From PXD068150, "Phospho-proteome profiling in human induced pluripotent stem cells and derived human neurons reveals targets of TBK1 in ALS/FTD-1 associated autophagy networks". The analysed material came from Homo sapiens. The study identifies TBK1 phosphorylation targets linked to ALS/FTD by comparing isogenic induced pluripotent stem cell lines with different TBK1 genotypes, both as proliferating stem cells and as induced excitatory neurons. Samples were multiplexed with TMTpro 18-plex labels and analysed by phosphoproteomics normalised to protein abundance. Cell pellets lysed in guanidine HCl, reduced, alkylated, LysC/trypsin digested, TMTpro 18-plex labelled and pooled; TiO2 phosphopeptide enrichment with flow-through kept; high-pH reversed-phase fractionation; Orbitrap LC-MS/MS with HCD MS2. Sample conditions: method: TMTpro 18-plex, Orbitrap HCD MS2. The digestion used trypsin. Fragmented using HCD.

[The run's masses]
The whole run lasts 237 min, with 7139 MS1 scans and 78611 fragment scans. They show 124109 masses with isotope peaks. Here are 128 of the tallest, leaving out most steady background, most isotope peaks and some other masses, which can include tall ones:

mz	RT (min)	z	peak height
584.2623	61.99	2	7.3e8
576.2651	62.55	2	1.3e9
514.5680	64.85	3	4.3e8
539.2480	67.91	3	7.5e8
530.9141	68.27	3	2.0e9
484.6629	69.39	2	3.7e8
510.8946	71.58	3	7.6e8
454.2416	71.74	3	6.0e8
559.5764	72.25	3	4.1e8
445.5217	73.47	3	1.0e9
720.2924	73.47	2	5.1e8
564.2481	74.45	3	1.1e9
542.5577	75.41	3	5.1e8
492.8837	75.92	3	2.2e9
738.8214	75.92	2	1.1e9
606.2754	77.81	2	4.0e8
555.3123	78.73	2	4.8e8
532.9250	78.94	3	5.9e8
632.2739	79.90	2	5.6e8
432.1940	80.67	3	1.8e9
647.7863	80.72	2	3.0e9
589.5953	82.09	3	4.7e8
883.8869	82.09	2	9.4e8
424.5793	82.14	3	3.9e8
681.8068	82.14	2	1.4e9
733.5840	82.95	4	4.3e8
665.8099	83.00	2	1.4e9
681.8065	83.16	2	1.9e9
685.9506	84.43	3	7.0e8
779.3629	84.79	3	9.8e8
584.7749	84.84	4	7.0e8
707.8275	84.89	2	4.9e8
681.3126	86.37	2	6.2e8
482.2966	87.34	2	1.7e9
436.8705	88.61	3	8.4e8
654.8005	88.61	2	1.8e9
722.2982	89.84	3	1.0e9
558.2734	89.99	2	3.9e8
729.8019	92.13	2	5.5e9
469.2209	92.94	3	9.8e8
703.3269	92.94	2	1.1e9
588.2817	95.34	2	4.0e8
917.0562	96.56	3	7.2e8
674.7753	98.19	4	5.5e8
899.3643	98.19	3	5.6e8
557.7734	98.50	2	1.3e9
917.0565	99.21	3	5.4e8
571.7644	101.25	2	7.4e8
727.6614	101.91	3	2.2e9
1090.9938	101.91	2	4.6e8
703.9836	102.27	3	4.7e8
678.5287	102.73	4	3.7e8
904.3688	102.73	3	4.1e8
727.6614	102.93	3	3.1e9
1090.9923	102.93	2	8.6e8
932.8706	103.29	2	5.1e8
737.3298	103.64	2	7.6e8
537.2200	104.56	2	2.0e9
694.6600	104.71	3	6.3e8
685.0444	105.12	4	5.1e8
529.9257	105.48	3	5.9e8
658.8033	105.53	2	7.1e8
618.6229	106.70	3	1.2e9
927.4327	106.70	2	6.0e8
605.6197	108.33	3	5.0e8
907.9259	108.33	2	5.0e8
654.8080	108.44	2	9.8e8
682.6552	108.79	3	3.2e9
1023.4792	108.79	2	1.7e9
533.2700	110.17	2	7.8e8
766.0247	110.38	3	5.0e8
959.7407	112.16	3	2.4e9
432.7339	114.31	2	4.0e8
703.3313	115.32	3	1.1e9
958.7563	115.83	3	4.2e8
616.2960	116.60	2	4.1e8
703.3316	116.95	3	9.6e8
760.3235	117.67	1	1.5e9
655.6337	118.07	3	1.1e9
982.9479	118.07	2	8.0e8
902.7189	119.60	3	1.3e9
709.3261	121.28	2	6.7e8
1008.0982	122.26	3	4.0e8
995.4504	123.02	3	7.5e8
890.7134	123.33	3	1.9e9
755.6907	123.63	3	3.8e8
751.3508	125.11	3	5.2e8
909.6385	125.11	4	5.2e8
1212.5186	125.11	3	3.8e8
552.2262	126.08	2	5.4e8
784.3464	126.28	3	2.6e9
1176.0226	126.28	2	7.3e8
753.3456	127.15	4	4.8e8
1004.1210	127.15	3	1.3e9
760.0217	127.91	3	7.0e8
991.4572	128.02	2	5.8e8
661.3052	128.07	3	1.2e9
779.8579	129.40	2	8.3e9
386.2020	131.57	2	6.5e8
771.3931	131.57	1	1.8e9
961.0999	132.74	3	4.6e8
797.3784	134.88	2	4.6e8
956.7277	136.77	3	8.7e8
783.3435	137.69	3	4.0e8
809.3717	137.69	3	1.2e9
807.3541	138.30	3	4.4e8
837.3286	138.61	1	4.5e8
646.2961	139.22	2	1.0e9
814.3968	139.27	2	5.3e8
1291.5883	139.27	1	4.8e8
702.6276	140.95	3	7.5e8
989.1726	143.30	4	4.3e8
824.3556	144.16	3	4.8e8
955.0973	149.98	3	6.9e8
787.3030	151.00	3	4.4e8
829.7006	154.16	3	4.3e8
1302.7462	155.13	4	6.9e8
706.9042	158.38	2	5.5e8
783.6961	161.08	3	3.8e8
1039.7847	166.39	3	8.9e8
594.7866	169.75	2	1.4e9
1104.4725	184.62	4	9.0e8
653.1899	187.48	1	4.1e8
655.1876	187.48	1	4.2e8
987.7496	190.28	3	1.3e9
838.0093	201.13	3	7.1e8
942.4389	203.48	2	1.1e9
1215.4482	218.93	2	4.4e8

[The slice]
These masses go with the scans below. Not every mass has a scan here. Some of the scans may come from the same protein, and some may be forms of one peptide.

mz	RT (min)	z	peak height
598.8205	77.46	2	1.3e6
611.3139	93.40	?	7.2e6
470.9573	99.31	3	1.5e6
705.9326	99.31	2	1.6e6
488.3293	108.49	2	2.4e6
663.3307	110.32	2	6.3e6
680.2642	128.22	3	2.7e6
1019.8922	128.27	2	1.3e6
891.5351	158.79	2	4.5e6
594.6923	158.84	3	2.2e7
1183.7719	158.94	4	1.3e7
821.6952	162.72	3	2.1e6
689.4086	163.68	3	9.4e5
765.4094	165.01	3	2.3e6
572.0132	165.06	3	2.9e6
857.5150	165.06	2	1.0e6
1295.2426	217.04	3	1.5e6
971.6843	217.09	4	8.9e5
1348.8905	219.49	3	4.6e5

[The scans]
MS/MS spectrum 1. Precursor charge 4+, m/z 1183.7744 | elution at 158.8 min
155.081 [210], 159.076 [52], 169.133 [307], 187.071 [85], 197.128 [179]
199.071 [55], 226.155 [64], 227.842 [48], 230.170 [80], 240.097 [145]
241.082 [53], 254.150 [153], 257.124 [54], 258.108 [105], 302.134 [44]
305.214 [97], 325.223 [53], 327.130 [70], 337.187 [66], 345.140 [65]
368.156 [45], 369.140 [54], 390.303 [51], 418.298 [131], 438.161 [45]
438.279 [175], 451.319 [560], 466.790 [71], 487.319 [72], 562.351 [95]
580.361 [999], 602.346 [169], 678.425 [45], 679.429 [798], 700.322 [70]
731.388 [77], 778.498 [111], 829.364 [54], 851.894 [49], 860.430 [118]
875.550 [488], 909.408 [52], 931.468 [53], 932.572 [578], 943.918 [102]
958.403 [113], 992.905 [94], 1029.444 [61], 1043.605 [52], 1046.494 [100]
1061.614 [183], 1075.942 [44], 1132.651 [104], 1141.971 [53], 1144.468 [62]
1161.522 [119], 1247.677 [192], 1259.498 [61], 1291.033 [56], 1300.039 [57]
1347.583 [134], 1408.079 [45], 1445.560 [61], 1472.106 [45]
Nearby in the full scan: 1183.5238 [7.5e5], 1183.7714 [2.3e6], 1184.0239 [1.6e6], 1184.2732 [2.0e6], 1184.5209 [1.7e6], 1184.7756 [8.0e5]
Putative IDs:
#1 (+304.21)-IS(+79.97)DEEADDADAAGRDS(+79.97)PSNTSQSEQQESVDAEGPVVEK(+304.21) picked at isotope +1 (95%)
From: Chromodomain-helicase-DNA-binding protein 7 (CHD7, Q9P2D1)
Fragment assignments: 155.08 internal-GP | 159.08 internal-AD-CO | 169.13 internal-PV-CO | 187.07 internal-AD | 197.13 internal-PV | 240.10 internal-EQ-H2O | 254.15 internal-GPV | 257.12 internal-QQ | 258.11 internal-EQ | 302.13 internal-SVD | 305.21 intact tag | 327.13 internal-QSE-H2O | 345.14 internal-QSE | 390.30 a1 | 418.30 b1 | 438.28 y5++ | 451.32 y1 | 466.79 y6++ | 487.32 b2-H3PO4 | 562.35 y2-H2O | 580.36 y2 | 602.35 b3-H3PO4 | 679.43 y3 | 700.32 b3 | 731.39 b4-H3PO4 | 778.50 y4 | 829.36 b4 | 851.89 b14-H3PO4++ | 860.43 b5-H3PO4 | 875.55 y5 | 909.41 b15-H3PO4++ | 931.47 b6-H3PO4 | 932.57 y6 | 958.40 b5 | 992.91 b16-H3PO4++ | 1029.44 b6 | 1043.61 y7-H2O | 1046.49 b7-H3PO4 | 1061.61 y7 | 1132.65 y8 | 1141.97 b19-H3PO4++ | 1144.47 b7 | 1161.52 b8-H3PO4 | 1247.68 y9 | 1259.50 b8 | 1300.04 b22-H3PO4++ | 1347.58 b10-H3PO4 | 1408.08 b24-H3PO4++ | 1445.56 b10 | 1472.11 b25-H3PO4++

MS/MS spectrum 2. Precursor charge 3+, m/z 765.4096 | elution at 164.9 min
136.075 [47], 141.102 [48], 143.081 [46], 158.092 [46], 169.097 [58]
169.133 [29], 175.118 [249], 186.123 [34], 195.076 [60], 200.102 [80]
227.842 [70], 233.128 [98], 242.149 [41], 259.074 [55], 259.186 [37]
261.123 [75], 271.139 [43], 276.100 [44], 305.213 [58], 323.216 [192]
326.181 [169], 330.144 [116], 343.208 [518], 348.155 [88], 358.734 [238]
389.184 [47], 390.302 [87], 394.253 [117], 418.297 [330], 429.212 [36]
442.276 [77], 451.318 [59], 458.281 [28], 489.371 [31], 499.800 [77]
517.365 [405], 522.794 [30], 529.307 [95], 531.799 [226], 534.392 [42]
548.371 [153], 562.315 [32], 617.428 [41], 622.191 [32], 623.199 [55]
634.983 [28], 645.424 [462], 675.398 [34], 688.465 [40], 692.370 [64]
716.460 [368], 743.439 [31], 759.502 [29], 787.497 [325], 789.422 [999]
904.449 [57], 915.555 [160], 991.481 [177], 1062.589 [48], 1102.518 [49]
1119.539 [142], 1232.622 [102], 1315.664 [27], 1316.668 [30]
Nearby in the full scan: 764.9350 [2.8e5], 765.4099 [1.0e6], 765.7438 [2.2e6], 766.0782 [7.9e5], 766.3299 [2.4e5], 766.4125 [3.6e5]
Putative IDs:
#1 (+304.21)-LVQAAQM(+15.99)LQSDPYSVPAR (99%)
From: Vinculin (VCL, P18206)
Fragment assignments: 136.08 imm. Y | 141.10 internal-PA-CO | 143.08 internal-AA | 158.09 y1-NH3 | 169.10 internal-PA | 175.12 y1 | 200.10 internal-QA | 233.13 internal-PY-CO | 242.15 internal-LQ | 261.12 internal-PY | 271.14 internal-QAA | 276.10 internal-QM(+15.99) | 305.21 intact tag | 326.18 y3-NH3 | 330.14 internal-PYS-H2O | 343.21 y3 | 348.16 internal-PYS | 389.18 internal-QM(+15.99)L | 390.30 a1 | 418.30 b1 | 442.28 y4 | 489.37 a2 | 517.37 b2 | 529.31 y5 | 617.43 a3 | 645.42 b3 | 688.47 a4 | 692.37 y6 | 716.46 b4 | 759.50 a5 | 787.50 b5 | 789.42 y7 | 904.45 y8 | 915.56 b6 | 991.48 y9 | 1062.59 b7 | 1102.52 y10-NH3 | 1119.54 y10 | 1232.62 y11 | 1315.66 y12-CH4SO | 1316.67 y12-CH4SO iso1

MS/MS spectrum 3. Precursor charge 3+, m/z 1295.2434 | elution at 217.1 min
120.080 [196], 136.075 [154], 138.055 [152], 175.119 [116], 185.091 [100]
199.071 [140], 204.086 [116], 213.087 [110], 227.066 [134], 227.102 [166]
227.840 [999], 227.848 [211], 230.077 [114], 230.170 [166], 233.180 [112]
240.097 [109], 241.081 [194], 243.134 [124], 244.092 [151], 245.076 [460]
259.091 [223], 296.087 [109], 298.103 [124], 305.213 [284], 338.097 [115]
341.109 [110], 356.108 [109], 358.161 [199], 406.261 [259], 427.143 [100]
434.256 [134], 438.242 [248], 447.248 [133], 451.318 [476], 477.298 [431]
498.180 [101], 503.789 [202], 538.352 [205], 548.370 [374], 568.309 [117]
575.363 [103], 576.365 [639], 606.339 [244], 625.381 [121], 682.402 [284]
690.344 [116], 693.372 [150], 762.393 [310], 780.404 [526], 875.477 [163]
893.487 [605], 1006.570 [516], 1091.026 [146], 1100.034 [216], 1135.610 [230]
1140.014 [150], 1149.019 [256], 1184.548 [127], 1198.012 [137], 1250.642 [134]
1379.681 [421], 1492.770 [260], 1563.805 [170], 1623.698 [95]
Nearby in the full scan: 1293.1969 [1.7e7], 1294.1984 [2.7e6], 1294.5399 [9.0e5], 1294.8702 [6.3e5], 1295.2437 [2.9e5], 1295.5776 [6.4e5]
Putative IDs:
#1 (+304.21)-TAESSLLEDEIAQGEELDSLDGGDEIENNENDE (90%)
From: Chromodomain-helicase-DNA-binding protein 7 (CHD7, Q9P2D1)
Fragment assignments: 230.08 internal-DGG | 245.08 y2-H2O | 305.21 intact tag | 358.16 internal-LED | 406.26 b1 | 477.30 b2 | 606.34 b3 | 693.37 b4 | 762.39 b5-H2O | 780.40 b5 | 875.48 b6-H2O | 893.49 b6 | 1006.57 b7 | 1135.61 b8 | 1250.64 b9 | 1379.68 b10 | 1492.77 b11 | 1563.81 b12

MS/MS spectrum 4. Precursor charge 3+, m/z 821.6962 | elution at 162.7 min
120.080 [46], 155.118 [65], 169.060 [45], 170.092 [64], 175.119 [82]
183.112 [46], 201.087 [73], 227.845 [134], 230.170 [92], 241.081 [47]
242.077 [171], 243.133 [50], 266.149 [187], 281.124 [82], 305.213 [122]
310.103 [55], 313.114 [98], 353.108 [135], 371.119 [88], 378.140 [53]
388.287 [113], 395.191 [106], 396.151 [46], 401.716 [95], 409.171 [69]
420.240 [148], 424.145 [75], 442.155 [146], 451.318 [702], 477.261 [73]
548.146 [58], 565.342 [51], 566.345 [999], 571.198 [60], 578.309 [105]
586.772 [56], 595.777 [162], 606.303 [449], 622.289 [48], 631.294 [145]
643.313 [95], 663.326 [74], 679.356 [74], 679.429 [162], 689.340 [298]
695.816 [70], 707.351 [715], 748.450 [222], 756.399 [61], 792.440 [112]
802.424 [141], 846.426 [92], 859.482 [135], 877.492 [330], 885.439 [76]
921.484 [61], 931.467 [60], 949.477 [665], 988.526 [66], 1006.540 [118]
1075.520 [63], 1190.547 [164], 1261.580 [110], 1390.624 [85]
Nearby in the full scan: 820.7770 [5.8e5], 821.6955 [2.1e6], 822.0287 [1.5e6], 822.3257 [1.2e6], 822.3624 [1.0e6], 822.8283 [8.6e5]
Putative IDs:
#1 (+304.21)-DGETLEGS(+79.97)DAEES(+79.97)LDK(+304.21) (99%)
From: Chromodomain-helicase-DNA-binding protein 7 (CHD7, Q9P2D1)
Fragment assignments: 201.09 internal-AE | 243.13 internal-LE | 305.21 intact tag | 420.24 b1 | 451.32 y1 | 477.26 b2 | 566.35 y2 | 578.31 a3 | 606.30 b3 | 679.36 a4 | 679.43 y3 | 689.34 b4-H2O | 707.35 b4 | 748.45 y4-H3PO4 | 802.42 b5-H2O | 846.43 y4 | 877.49 y5-H3PO4 | 921.48 a6 | 931.47 b6-H2O | 949.48 b6 | 1006.54 y6-H3PO4 | 1075.52 b8-H3PO4 | 1190.55 b9-H3PO4 | 1261.58 b10-H3PO4 | 1390.62 b11-H3PO4

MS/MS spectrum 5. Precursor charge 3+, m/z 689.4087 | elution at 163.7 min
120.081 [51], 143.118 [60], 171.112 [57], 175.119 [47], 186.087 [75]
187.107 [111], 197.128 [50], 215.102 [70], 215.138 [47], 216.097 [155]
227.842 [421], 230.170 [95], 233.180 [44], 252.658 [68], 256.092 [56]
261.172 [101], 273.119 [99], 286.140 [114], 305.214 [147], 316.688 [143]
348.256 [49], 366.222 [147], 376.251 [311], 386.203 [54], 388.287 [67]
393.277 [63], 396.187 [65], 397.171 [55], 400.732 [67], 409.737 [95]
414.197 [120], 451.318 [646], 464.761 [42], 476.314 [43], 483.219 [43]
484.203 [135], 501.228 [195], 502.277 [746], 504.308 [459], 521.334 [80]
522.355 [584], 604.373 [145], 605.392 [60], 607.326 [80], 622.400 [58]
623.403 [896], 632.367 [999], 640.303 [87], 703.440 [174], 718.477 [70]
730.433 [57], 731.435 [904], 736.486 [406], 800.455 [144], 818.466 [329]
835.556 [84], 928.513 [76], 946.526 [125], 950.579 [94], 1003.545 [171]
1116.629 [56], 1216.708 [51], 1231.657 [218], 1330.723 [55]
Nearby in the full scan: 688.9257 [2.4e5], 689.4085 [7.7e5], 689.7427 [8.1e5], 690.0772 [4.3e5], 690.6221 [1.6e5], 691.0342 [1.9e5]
Putative IDs:
#1 (+304.21)-AQQVSQGLDVLTAK(+304.21) (99%)
From: Vinculin (VCL, P18206)
Fragment assignments: 143.12 internal-GL-CO | 171.11 internal-GL | 186.09 internal-QG | 187.11 internal-VS | 197.13 internal-LT-H2O | 215.10 internal-DV | 215.14 internal-LT | 216.10 internal-SQ | 273.12 internal-SQG | 286.14 internal-GLD | 305.21 intact tag | 348.26 a1 | 376.25 b1 | 386.20 internal-SQGL | 414.20 internal-QGLD | 451.32 y1 | 476.31 a2 | 504.31 b2 | 522.36 y2 | 604.37 a3 | 605.39 y3-H2O | 623.40 y3 | 632.37 b3 | 703.44 a4 | 718.48 y4-H2O | 731.44 b4 | 736.49 y4 | 800.46 b5-H2O | 818.47 b5 | 835.56 y5 | 928.51 b6-H2O | 946.53 b6 | 950.58 y6 | 1003.55 b7 | 1116.63 b8 | 1231.66 b9 | 1330.72 b10

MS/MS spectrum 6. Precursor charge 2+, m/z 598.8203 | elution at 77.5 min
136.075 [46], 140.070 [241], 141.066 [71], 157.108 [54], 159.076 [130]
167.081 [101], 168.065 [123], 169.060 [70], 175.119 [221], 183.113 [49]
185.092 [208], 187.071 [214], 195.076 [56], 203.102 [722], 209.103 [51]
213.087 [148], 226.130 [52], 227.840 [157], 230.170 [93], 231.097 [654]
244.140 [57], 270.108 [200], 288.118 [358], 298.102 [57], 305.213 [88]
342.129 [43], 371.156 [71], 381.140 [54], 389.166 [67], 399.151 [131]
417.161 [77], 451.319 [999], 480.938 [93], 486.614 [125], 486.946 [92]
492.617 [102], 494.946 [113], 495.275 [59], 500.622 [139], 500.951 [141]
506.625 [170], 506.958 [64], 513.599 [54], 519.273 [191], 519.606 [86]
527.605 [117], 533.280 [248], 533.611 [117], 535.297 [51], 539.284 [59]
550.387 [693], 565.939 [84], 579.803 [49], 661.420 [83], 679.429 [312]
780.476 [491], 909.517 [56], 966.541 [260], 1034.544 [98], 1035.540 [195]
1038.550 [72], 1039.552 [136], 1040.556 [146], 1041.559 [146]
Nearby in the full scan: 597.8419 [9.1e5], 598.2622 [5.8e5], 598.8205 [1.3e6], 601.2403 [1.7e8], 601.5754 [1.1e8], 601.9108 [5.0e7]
Putative IDs:
#1 TEGETEVK(+304.21) (99%)
From: Spermatid perinuclear RNA-binding protein (STRBP, Q96SI9)
Fragment assignments: 159.08 internal-EG-CO | 169.06 internal-EG-H2O | 187.07 internal-EG | 203.10 a2 | 213.09 b2-H2O | 231.10 b2 | 270.11 b3-H2O | 288.12 b3 | 305.21 intact tag | 389.17 a4 | 399.15 b4-H2O | 417.16 b4 | 451.32 y1 | 539.28 y7-H2O++ | 550.39 y2 | 661.42 y3-H2O | 679.43 y3 | 780.48 y4 | 909.52 y5 | 966.54 y6

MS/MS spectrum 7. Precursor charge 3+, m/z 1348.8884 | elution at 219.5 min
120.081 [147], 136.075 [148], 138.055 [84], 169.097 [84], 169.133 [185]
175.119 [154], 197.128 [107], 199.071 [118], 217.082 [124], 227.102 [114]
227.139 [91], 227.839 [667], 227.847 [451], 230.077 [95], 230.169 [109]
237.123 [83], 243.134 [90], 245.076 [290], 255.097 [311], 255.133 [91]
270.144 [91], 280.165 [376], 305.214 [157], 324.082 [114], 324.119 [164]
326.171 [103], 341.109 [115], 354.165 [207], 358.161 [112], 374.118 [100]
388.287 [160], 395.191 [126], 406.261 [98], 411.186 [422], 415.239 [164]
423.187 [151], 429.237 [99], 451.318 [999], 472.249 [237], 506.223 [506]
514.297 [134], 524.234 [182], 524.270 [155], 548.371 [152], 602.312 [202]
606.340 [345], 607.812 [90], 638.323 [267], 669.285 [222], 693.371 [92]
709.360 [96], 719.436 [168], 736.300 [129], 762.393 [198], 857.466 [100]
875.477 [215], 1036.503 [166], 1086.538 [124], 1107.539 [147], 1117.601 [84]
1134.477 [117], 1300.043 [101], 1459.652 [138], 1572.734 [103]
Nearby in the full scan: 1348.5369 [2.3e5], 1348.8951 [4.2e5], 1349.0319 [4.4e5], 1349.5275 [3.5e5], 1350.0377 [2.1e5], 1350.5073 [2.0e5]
Putative IDs:
#1 (+304.21)-TAESS(+79.97)LLEDEIAQGEELDS(+79.97)LDGGDEIENNENDE picked at isotope +1 (80%)
#2 none of these (20%)
From: Chromodomain-helicase-DNA-binding protein 7 (CHD7, Q9P2D1), if the peptide is right
Fragment assignments: 245.08 y2-H2O | 305.21 intact tag | 406.26 b1 | 606.34 b3 | 693.37 b4 | 762.39 b5-H3PO4 | 875.48 b6-H3PO4 | 1086.54 b7 | 1117.60 b8-H3PO4 | 1459.65 b10 | 1572.73 b11

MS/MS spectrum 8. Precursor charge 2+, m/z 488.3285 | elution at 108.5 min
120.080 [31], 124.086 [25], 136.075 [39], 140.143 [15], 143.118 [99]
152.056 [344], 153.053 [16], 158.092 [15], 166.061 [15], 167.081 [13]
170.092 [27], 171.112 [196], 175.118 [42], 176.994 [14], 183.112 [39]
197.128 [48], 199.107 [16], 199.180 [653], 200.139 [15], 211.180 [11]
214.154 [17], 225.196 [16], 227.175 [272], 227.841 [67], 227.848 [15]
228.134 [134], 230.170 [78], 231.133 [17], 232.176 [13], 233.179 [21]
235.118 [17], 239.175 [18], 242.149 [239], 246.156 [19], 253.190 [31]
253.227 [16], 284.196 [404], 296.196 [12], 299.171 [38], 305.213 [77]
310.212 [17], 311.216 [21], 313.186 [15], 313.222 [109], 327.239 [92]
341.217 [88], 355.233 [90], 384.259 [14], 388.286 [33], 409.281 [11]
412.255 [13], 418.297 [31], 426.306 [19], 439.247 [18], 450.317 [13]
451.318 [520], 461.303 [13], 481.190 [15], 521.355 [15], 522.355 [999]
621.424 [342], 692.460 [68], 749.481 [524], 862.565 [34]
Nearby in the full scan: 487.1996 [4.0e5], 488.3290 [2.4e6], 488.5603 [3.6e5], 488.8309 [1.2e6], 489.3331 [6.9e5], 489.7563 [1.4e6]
Putative IDs:
#1 ILGAVAK(+304.21) (95%)
From: Vinculin (VCL, P18206) (or a close relative)
Fragment assignments: 143.12 internal-LG-CO | 171.11 internal-LG | 199.18 a2 | 227.18 b2 | 228.13 internal-GAV | 242.15 internal-LGA | 284.20 b3 | 299.17 internal-GAVA | 305.21 intact tag | 327.24 a4 | 341.22 internal-LGAV | 355.23 b4 | 451.32 y1 | 522.36 y2 | 621.42 y3 | 692.46 y4 | 749.48 y5 | 862.57 y6

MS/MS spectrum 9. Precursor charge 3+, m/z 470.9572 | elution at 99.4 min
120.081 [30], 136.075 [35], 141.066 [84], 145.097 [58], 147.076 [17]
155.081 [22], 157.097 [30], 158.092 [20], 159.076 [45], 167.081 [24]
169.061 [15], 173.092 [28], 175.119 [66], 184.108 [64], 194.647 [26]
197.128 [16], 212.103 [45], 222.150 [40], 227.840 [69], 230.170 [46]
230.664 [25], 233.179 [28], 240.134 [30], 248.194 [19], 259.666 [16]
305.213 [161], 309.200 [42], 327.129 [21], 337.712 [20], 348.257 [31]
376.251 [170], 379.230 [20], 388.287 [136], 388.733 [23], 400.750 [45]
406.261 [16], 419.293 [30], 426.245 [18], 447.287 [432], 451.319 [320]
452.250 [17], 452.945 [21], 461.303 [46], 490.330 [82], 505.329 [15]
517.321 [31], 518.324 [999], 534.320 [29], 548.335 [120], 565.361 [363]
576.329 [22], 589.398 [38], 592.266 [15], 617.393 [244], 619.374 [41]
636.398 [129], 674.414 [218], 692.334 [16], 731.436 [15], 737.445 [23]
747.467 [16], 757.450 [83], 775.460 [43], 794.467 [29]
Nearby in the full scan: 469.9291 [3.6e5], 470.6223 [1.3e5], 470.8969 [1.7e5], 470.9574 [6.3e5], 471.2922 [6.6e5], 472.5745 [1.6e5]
Putative IDs:
#1 (+304.21)-AAAVGTANK(+304.21) (99%)
From: Vinculin (VCL, P18206)
Fragment assignments: 141.07 internal-GT-H2O | 145.10 internal-TA-CO | 155.08 internal-TA-H2O | 157.10 internal-VG | 159.08 internal-GT | 173.09 internal-TA | 305.21 intact tag | 348.26 a1 | 376.25 b1 | 388.73 y5-H2O++ | 419.29 a2 | 447.29 b2 | 451.32 y1 | 490.33 a3 | 518.32 b3 | 548.34 y2-NH3 | 565.36 y2 | 589.40 a4 | 617.39 b4 | 619.37 y3-NH3 | 636.40 y3 | 674.41 b5 | 737.45 y4 | 747.47 a6 | 757.45 b6-H2O | 775.46 b6 | 794.47 y5

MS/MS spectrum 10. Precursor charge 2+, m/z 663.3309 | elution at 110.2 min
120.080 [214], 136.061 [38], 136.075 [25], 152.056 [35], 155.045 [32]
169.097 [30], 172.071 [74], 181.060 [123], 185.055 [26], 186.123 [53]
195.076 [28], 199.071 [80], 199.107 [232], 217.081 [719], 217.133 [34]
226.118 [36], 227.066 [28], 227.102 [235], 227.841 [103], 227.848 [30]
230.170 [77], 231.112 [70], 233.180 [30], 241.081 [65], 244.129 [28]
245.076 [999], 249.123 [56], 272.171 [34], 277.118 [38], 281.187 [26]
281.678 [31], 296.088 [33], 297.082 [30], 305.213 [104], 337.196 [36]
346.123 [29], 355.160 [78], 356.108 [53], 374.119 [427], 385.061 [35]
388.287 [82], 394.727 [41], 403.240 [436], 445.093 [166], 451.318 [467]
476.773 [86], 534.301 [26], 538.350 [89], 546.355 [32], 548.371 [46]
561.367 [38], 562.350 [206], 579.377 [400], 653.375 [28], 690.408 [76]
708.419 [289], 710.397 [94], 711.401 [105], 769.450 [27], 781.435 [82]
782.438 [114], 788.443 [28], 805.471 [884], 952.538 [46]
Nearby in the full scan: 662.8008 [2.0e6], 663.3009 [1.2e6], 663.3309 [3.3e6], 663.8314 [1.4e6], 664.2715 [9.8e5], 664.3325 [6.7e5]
Putative IDs:
#1 DEEFPEQK(+304.21) (99%)
From: Vinculin (VCL, P18206)
Fragment assignments: 120.08 imm. F | 199.11 internal-PE-CO | 217.08 a2 | 227.07 b2-H2O | 227.10 internal-PE | 245.08 b2 | 249.12 internal-EF-CO | 277.12 internal-EF | 305.21 intact tag | 346.12 a3 | 355.16 internal-PEQ | 356.11 b3-H2O | 374.12 b3 | 394.73 y4-NH3++ | 403.24 y4++ | 451.32 y1 | 476.77 y5++ | 561.37 y2-H2O | 562.35 y2-NH3 | 579.38 y2 | 690.41 y3-H2O | 708.42 y3 | 788.44 y4-NH3 | 805.47 y4 | 952.54 y5

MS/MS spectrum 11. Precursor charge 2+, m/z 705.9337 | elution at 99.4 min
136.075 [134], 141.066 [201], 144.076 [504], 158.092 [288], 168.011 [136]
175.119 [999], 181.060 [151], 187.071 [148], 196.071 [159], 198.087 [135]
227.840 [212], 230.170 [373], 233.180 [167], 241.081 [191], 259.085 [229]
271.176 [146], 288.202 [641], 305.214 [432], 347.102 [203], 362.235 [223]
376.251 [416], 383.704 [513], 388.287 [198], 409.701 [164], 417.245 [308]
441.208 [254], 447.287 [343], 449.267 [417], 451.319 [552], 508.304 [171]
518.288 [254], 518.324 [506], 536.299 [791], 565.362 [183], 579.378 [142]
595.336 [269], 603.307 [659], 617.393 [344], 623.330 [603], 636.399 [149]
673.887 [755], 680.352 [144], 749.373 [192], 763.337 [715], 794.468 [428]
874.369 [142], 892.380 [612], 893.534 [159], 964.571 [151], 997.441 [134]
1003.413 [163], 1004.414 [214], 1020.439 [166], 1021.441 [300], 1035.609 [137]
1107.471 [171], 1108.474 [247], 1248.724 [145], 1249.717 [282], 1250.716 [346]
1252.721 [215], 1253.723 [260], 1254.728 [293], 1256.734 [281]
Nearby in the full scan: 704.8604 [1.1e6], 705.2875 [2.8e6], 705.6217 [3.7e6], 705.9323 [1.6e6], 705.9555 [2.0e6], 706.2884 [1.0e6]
Same neutral mass as scan 9, in a different charge state and at about the same time. Recurring here: scan 9's b1, b2, b3, b4, y1, y2, y3 and y5.
Putative IDs:
#1 (+304.21)-AAAVGTANK(+304.21) (99%)
From: Vinculin (VCL, P18206)
Fragment assignments: 305.21 intact tag | 376.25 b1 | 447.29 b2 | 451.32 y1 | 518.32 b3 | 565.36 y2 | 617.39 b4 | 636.40 y3 | 794.47 y5 | 893.53 y6 | 964.57 y7 | 1035.61 y8

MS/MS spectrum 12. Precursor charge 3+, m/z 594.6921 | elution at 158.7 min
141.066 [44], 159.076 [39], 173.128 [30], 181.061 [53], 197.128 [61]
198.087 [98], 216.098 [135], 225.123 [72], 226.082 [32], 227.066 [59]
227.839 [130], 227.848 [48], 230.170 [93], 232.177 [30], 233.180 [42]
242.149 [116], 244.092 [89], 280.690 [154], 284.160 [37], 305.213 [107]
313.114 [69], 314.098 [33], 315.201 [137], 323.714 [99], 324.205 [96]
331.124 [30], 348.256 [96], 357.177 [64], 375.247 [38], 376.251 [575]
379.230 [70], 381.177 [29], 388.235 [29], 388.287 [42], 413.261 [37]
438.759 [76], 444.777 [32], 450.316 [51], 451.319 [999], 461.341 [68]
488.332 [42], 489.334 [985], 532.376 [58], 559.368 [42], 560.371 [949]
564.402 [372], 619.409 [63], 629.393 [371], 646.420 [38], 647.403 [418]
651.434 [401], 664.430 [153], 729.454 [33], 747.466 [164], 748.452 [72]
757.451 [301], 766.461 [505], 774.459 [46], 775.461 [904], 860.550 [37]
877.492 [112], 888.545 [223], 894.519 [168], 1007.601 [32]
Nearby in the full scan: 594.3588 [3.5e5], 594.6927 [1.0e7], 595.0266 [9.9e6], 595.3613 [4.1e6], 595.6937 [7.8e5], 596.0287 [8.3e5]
Putative IDs:
#1 (+304.21)-ALASQLQDSLK(+304.21) (99%)
From: Vinculin (VCL, P18206)
Fragment assignments: 141.07 internal-AS-H2O | 159.08 internal-AS | 198.09 internal-SQ-H2O | 216.10 internal-SQ | 242.15 internal-QL | 244.09 internal-QD | 305.21 intact tag | 313.11 internal-QDS-H2O | 331.12 internal-QDS | 348.26 a1 | 357.18 internal-LQD | 376.25 b1 | 438.76 y5-H2O++ | 451.32 y1 | 461.34 a2 | 489.33 b2 | 532.38 a3 | 560.37 b3 | 564.40 y2 | 619.41 a4 | 629.39 b4-H2O | 647.40 b4 | 651.43 y3 | 747.47 a5 | 748.45 y4-H2O | 757.45 b5-H2O | 766.46 y4 | 775.46 b5 | 860.55 a6 | 877.49 y5-NH3 | 888.55 b6 | 894.52 y5 | 1007.60 y6

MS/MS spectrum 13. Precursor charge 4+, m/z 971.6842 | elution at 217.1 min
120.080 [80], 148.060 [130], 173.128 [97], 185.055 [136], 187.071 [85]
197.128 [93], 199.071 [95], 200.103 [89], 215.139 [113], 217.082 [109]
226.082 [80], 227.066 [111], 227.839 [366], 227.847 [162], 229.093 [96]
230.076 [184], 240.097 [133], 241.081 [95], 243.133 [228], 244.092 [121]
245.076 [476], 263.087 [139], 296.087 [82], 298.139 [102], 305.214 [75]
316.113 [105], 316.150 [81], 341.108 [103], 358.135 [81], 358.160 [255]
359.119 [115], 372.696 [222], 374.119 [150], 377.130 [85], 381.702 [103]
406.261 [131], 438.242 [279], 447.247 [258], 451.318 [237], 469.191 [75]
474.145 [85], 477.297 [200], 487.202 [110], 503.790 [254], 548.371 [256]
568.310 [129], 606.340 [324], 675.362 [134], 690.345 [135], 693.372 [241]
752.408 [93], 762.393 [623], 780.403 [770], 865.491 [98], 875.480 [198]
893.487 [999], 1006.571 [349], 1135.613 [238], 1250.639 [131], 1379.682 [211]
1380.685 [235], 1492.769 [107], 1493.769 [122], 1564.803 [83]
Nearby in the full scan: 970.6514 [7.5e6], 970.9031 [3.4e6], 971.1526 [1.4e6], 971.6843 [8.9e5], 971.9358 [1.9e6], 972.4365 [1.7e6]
Same neutral mass as scan 3, at another charge and at about the same time. Recurring here: scan 3's b4, b5, b6, b7, b8, b9, b10 and b11.
Putative IDs:
#1 (+304.21)-TAESSLLEDEIAQGEELDSLDGGDEIENNENDE (90%)
From: Chromodomain-helicase-DNA-binding protein 7 (CHD7, Q9P2D1)
Fragment assignments: 148.06 y1 | 187.07 internal-GE | 199.07 internal-ES-H2O | 200.10 internal-AQ | 215.14 internal-LE-CO | 217.08 internal-ES | 226.08 internal-EN-H2O | 229.09 internal-NN | 230.08 internal-ND | 243.13 internal-LE | 244.09 internal-EN | 245.08 y2-H2O | 263.09 y2 | 298.14 internal-LDS-H2O | 305.21 intact tag | 316.11 internal-GEE | 316.15 internal-LDS | 358.14 internal-ENN | 358.16 internal-LED | 359.12 y3-H2O | 374.12 internal-EDE | 377.13 y3 | 406.26 b1 | 477.30 b2 | 487.20 internal-LEDE | 606.34 b3 | 675.36 b4-H2O | 693.37 b4 | 752.41 a5 | 762.39 b5-H2O | 780.40 b5 | 865.49 a6 | 875.48 b6-H2O | 893.49 b6 | 1006.57 b7 | 1135.61 b8 | 1250.64 b9 | 1379.68 b10 | 1380.69 b10 iso1 | 1492.77 b11 | 1493.77 b11 iso1

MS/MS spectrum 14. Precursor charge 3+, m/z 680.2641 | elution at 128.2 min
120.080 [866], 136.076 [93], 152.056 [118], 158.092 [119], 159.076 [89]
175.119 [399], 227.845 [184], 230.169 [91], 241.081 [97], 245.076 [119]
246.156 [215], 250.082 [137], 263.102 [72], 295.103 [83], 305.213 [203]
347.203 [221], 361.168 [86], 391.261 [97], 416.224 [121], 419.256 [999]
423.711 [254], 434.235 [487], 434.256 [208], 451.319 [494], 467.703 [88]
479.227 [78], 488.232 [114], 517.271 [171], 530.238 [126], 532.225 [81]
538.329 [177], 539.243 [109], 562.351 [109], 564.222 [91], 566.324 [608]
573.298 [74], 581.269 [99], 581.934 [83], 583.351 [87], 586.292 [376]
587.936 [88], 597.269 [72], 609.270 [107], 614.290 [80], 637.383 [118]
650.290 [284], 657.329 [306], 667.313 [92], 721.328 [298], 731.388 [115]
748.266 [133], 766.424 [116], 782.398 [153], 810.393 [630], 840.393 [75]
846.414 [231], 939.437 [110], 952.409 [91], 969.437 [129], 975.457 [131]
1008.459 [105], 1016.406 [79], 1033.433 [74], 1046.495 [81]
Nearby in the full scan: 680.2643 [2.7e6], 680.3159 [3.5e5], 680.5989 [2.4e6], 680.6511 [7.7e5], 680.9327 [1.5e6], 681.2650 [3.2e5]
Putative IDs:
#1 (+304.21)-NFDEES(+79.97)NAS(+79.97)M(+15.99)STAR (95%)
From: Chromodomain-helicase-DNA-binding protein 7 (CHD7, Q9P2D1)
Fragment assignments: 120.08 imm. F | 158.09 y1-NH3 | 175.12 y1 | 245.08 internal-DE | 246.16 y2 | 263.10 internal-FD | 305.21 intact tag | 347.20 y3 | 361.17 y7-H3PO4++ | 391.26 a1 | 416.22 y4-H2O | 419.26 b1 | 434.24 y4 | 517.27 y5-CH4SO | 538.33 a2 | 566.32 b2 | 581.27 y5 | 650.29 y6-H3PO4 | 721.33 y7-H3PO4 | 748.27 y6 | 782.40 a4 | 810.39 b4 | 939.44 b5 | 1008.46 b6-H3PO4

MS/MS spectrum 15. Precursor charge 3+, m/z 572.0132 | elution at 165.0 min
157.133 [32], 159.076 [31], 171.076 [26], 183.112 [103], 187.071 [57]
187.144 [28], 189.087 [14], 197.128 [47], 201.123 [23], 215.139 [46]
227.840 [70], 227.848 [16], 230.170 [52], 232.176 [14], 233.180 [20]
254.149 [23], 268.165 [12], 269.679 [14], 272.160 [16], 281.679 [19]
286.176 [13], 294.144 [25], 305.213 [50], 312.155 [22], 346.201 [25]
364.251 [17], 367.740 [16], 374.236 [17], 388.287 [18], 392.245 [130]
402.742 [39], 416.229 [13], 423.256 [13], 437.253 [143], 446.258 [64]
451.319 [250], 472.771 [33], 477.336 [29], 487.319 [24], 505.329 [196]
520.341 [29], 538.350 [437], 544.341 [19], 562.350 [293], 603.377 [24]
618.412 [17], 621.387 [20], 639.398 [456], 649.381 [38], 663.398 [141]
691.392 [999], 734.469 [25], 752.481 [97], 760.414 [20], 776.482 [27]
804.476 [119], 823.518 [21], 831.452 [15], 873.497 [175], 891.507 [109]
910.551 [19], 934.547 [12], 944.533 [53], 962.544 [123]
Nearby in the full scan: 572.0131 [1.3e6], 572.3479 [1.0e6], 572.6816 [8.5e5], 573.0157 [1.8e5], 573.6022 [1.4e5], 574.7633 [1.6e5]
Putative IDs:
#1 (+304.21)-SLGEISALTSK(+304.21) (99%)
From: Vinculin (VCL, P18206)
Fragment assignments: 159.08 internal-SA | 171.08 internal-TS-H2O | 183.11 internal-IS-H2O | 187.07 internal-GE | 187.14 internal-LT-CO | 189.09 internal-TS | 197.13 internal-LT-H2O | 201.12 internal-IS | 215.14 internal-LT | 254.15 internal-ISA-H2O | 268.17 internal-ALT-H2O | 269.68 y2++ | 272.16 internal-ISA | 286.18 internal-ALT | 305.21 intact tag | 364.25 a1 | 367.74 y4-H2O++ | 392.25 b1 | 451.32 y1 | 477.34 a2 | 487.32 b2-H2O | 505.33 b2 | 520.34 y2-H2O | 538.35 y2 | 544.34 b3-H2O | 562.35 b3 | 621.39 y3-H2O | 639.40 y3 | 663.40 a4 | 691.39 b4 | 734.47 y4-H2O | 752.48 y4 | 776.48 a5 | 804.48 b5 | 823.52 y5 | 873.50 b6-H2O | 891.51 b6 | 910.55 y6 | 934.55 a7 | 944.53 b7-H2O | 962.54 b7

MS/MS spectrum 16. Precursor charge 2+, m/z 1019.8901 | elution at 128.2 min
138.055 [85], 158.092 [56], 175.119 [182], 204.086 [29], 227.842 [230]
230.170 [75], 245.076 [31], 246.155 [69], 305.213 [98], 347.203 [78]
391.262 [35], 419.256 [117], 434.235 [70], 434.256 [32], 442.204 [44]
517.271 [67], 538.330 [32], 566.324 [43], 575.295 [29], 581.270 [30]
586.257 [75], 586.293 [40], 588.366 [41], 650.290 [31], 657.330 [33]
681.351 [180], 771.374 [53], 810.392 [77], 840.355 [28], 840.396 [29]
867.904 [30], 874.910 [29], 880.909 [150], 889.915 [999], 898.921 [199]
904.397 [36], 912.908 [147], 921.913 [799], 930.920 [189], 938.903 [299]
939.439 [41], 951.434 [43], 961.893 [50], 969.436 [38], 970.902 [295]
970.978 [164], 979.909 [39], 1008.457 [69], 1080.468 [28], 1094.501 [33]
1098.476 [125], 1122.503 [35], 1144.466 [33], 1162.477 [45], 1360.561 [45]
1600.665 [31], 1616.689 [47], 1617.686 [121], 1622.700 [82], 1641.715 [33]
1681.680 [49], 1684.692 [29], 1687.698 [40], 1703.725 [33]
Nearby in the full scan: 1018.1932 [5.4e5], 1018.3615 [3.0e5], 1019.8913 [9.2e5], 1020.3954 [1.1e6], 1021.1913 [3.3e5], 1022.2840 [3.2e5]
Same neutral mass as scan 14, in a different charge state and at about the same time. Shared peaks include that scan's b2, b4, b5, y1, y2, y3, y4 and y5.
Putative IDs:
#1 (+304.21)-NFDEES(+79.97)NAS(+79.97)M(+15.99)STAR (99%)
From: Chromodomain-helicase-DNA-binding protein 7 (CHD7, Q9P2D1)
Fragment assignments: 158.09 y1-NH3 | 175.12 y1 | 246.16 y2 | 305.21 intact tag | 347.20 y3 | 391.26 a1 | 419.26 b1 | 434.24 y4 | 517.27 y5-CH4SO | 538.33 a2 | 566.32 b2 | 581.27 y5 | 650.29 y6-H3PO4 | 681.35 b3 | 810.39 b4 | 939.44 b5 | 970.90 precursor-H3PO4++ | 1008.46 b6-H3PO4 | 1122.50 b7-H3PO4

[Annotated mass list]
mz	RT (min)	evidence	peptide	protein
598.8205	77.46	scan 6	TEGETEVK(+304.21)	STRBP
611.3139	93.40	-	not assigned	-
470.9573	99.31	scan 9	(+304.21)-AAAVGTANK(+304.21)	VCL
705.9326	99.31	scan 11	(+304.21)-AAAVGTANK(+304.21)	VCL
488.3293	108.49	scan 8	ILGAVAK(+304.21)	VCL (or a close relative)
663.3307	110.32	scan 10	DEEFPEQK(+304.21)	VCL
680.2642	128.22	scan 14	(+304.21)-NFDEES(+79.97)NAS(+79.97)M(+15.99)STAR	CHD7
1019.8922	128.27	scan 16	(+304.21)-NFDEES(+79.97)NAS(+79.97)M(+15.99)STAR	CHD7
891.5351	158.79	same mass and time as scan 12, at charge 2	(+304.21)-ALASQLQDSLK(+304.21)	VCL
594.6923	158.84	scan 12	(+304.21)-ALASQLQDSLK(+304.21)	VCL
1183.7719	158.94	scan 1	(+304.21)-IS(+79.97)DEEADDADAAGRDS(+79.97)PSNTSQSEQQESVDAEGPVVEK(+304.21) picked at isotope +1	CHD7
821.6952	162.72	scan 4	(+304.21)-DGETLEGS(+79.97)DAEES(+79.97)LDK(+304.21)	CHD7
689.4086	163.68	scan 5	(+304.21)-AQQVSQGLDVLTAK(+304.21)	VCL
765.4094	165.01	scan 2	(+304.21)-LVQAAQM(+15.99)LQSDPYSVPAR	VCL
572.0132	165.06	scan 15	(+304.21)-SLGEISALTSK(+304.21)	VCL
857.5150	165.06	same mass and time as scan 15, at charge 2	(+304.21)-SLGEISALTSK(+304.21)	VCL
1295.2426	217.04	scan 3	(+304.21)-TAESSLLEDEIAQGEELDSLDGGDEIENNENDE	CHD7
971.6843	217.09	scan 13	(+304.21)-TAESSLLEDEIAQGEELDSLDGGDEIENNENDE	CHD7
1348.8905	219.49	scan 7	(+304.21)-TAESS(+79.97)LLEDEIAQGEELDS(+79.97)LDGGDEIENNENDE picked at isotope +1 (uncertain)	CHD7, if the peptide is right

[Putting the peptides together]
- Scans 1, 3, 4, 13, 14 and 16: 4 peptides of Chromodomain-helicase-DNA-binding protein 7 (CHD7, Q9P2D1). These scans cover residues 767-804, 2267-2280 and 2949-2997 of its 2997 residues. Scan 7 may belong here too.
- Scans 2, 5, 8, 9, 10, 11, 12 and 15: 7 peptides of Vinculin (VCL, P18206). These scans cover residues 88-105, 353-366, 434-444, 571-581, 647-655, 824-830 and 882-889 of its 1134 residues. 1 of the peptides could also come from a close relative.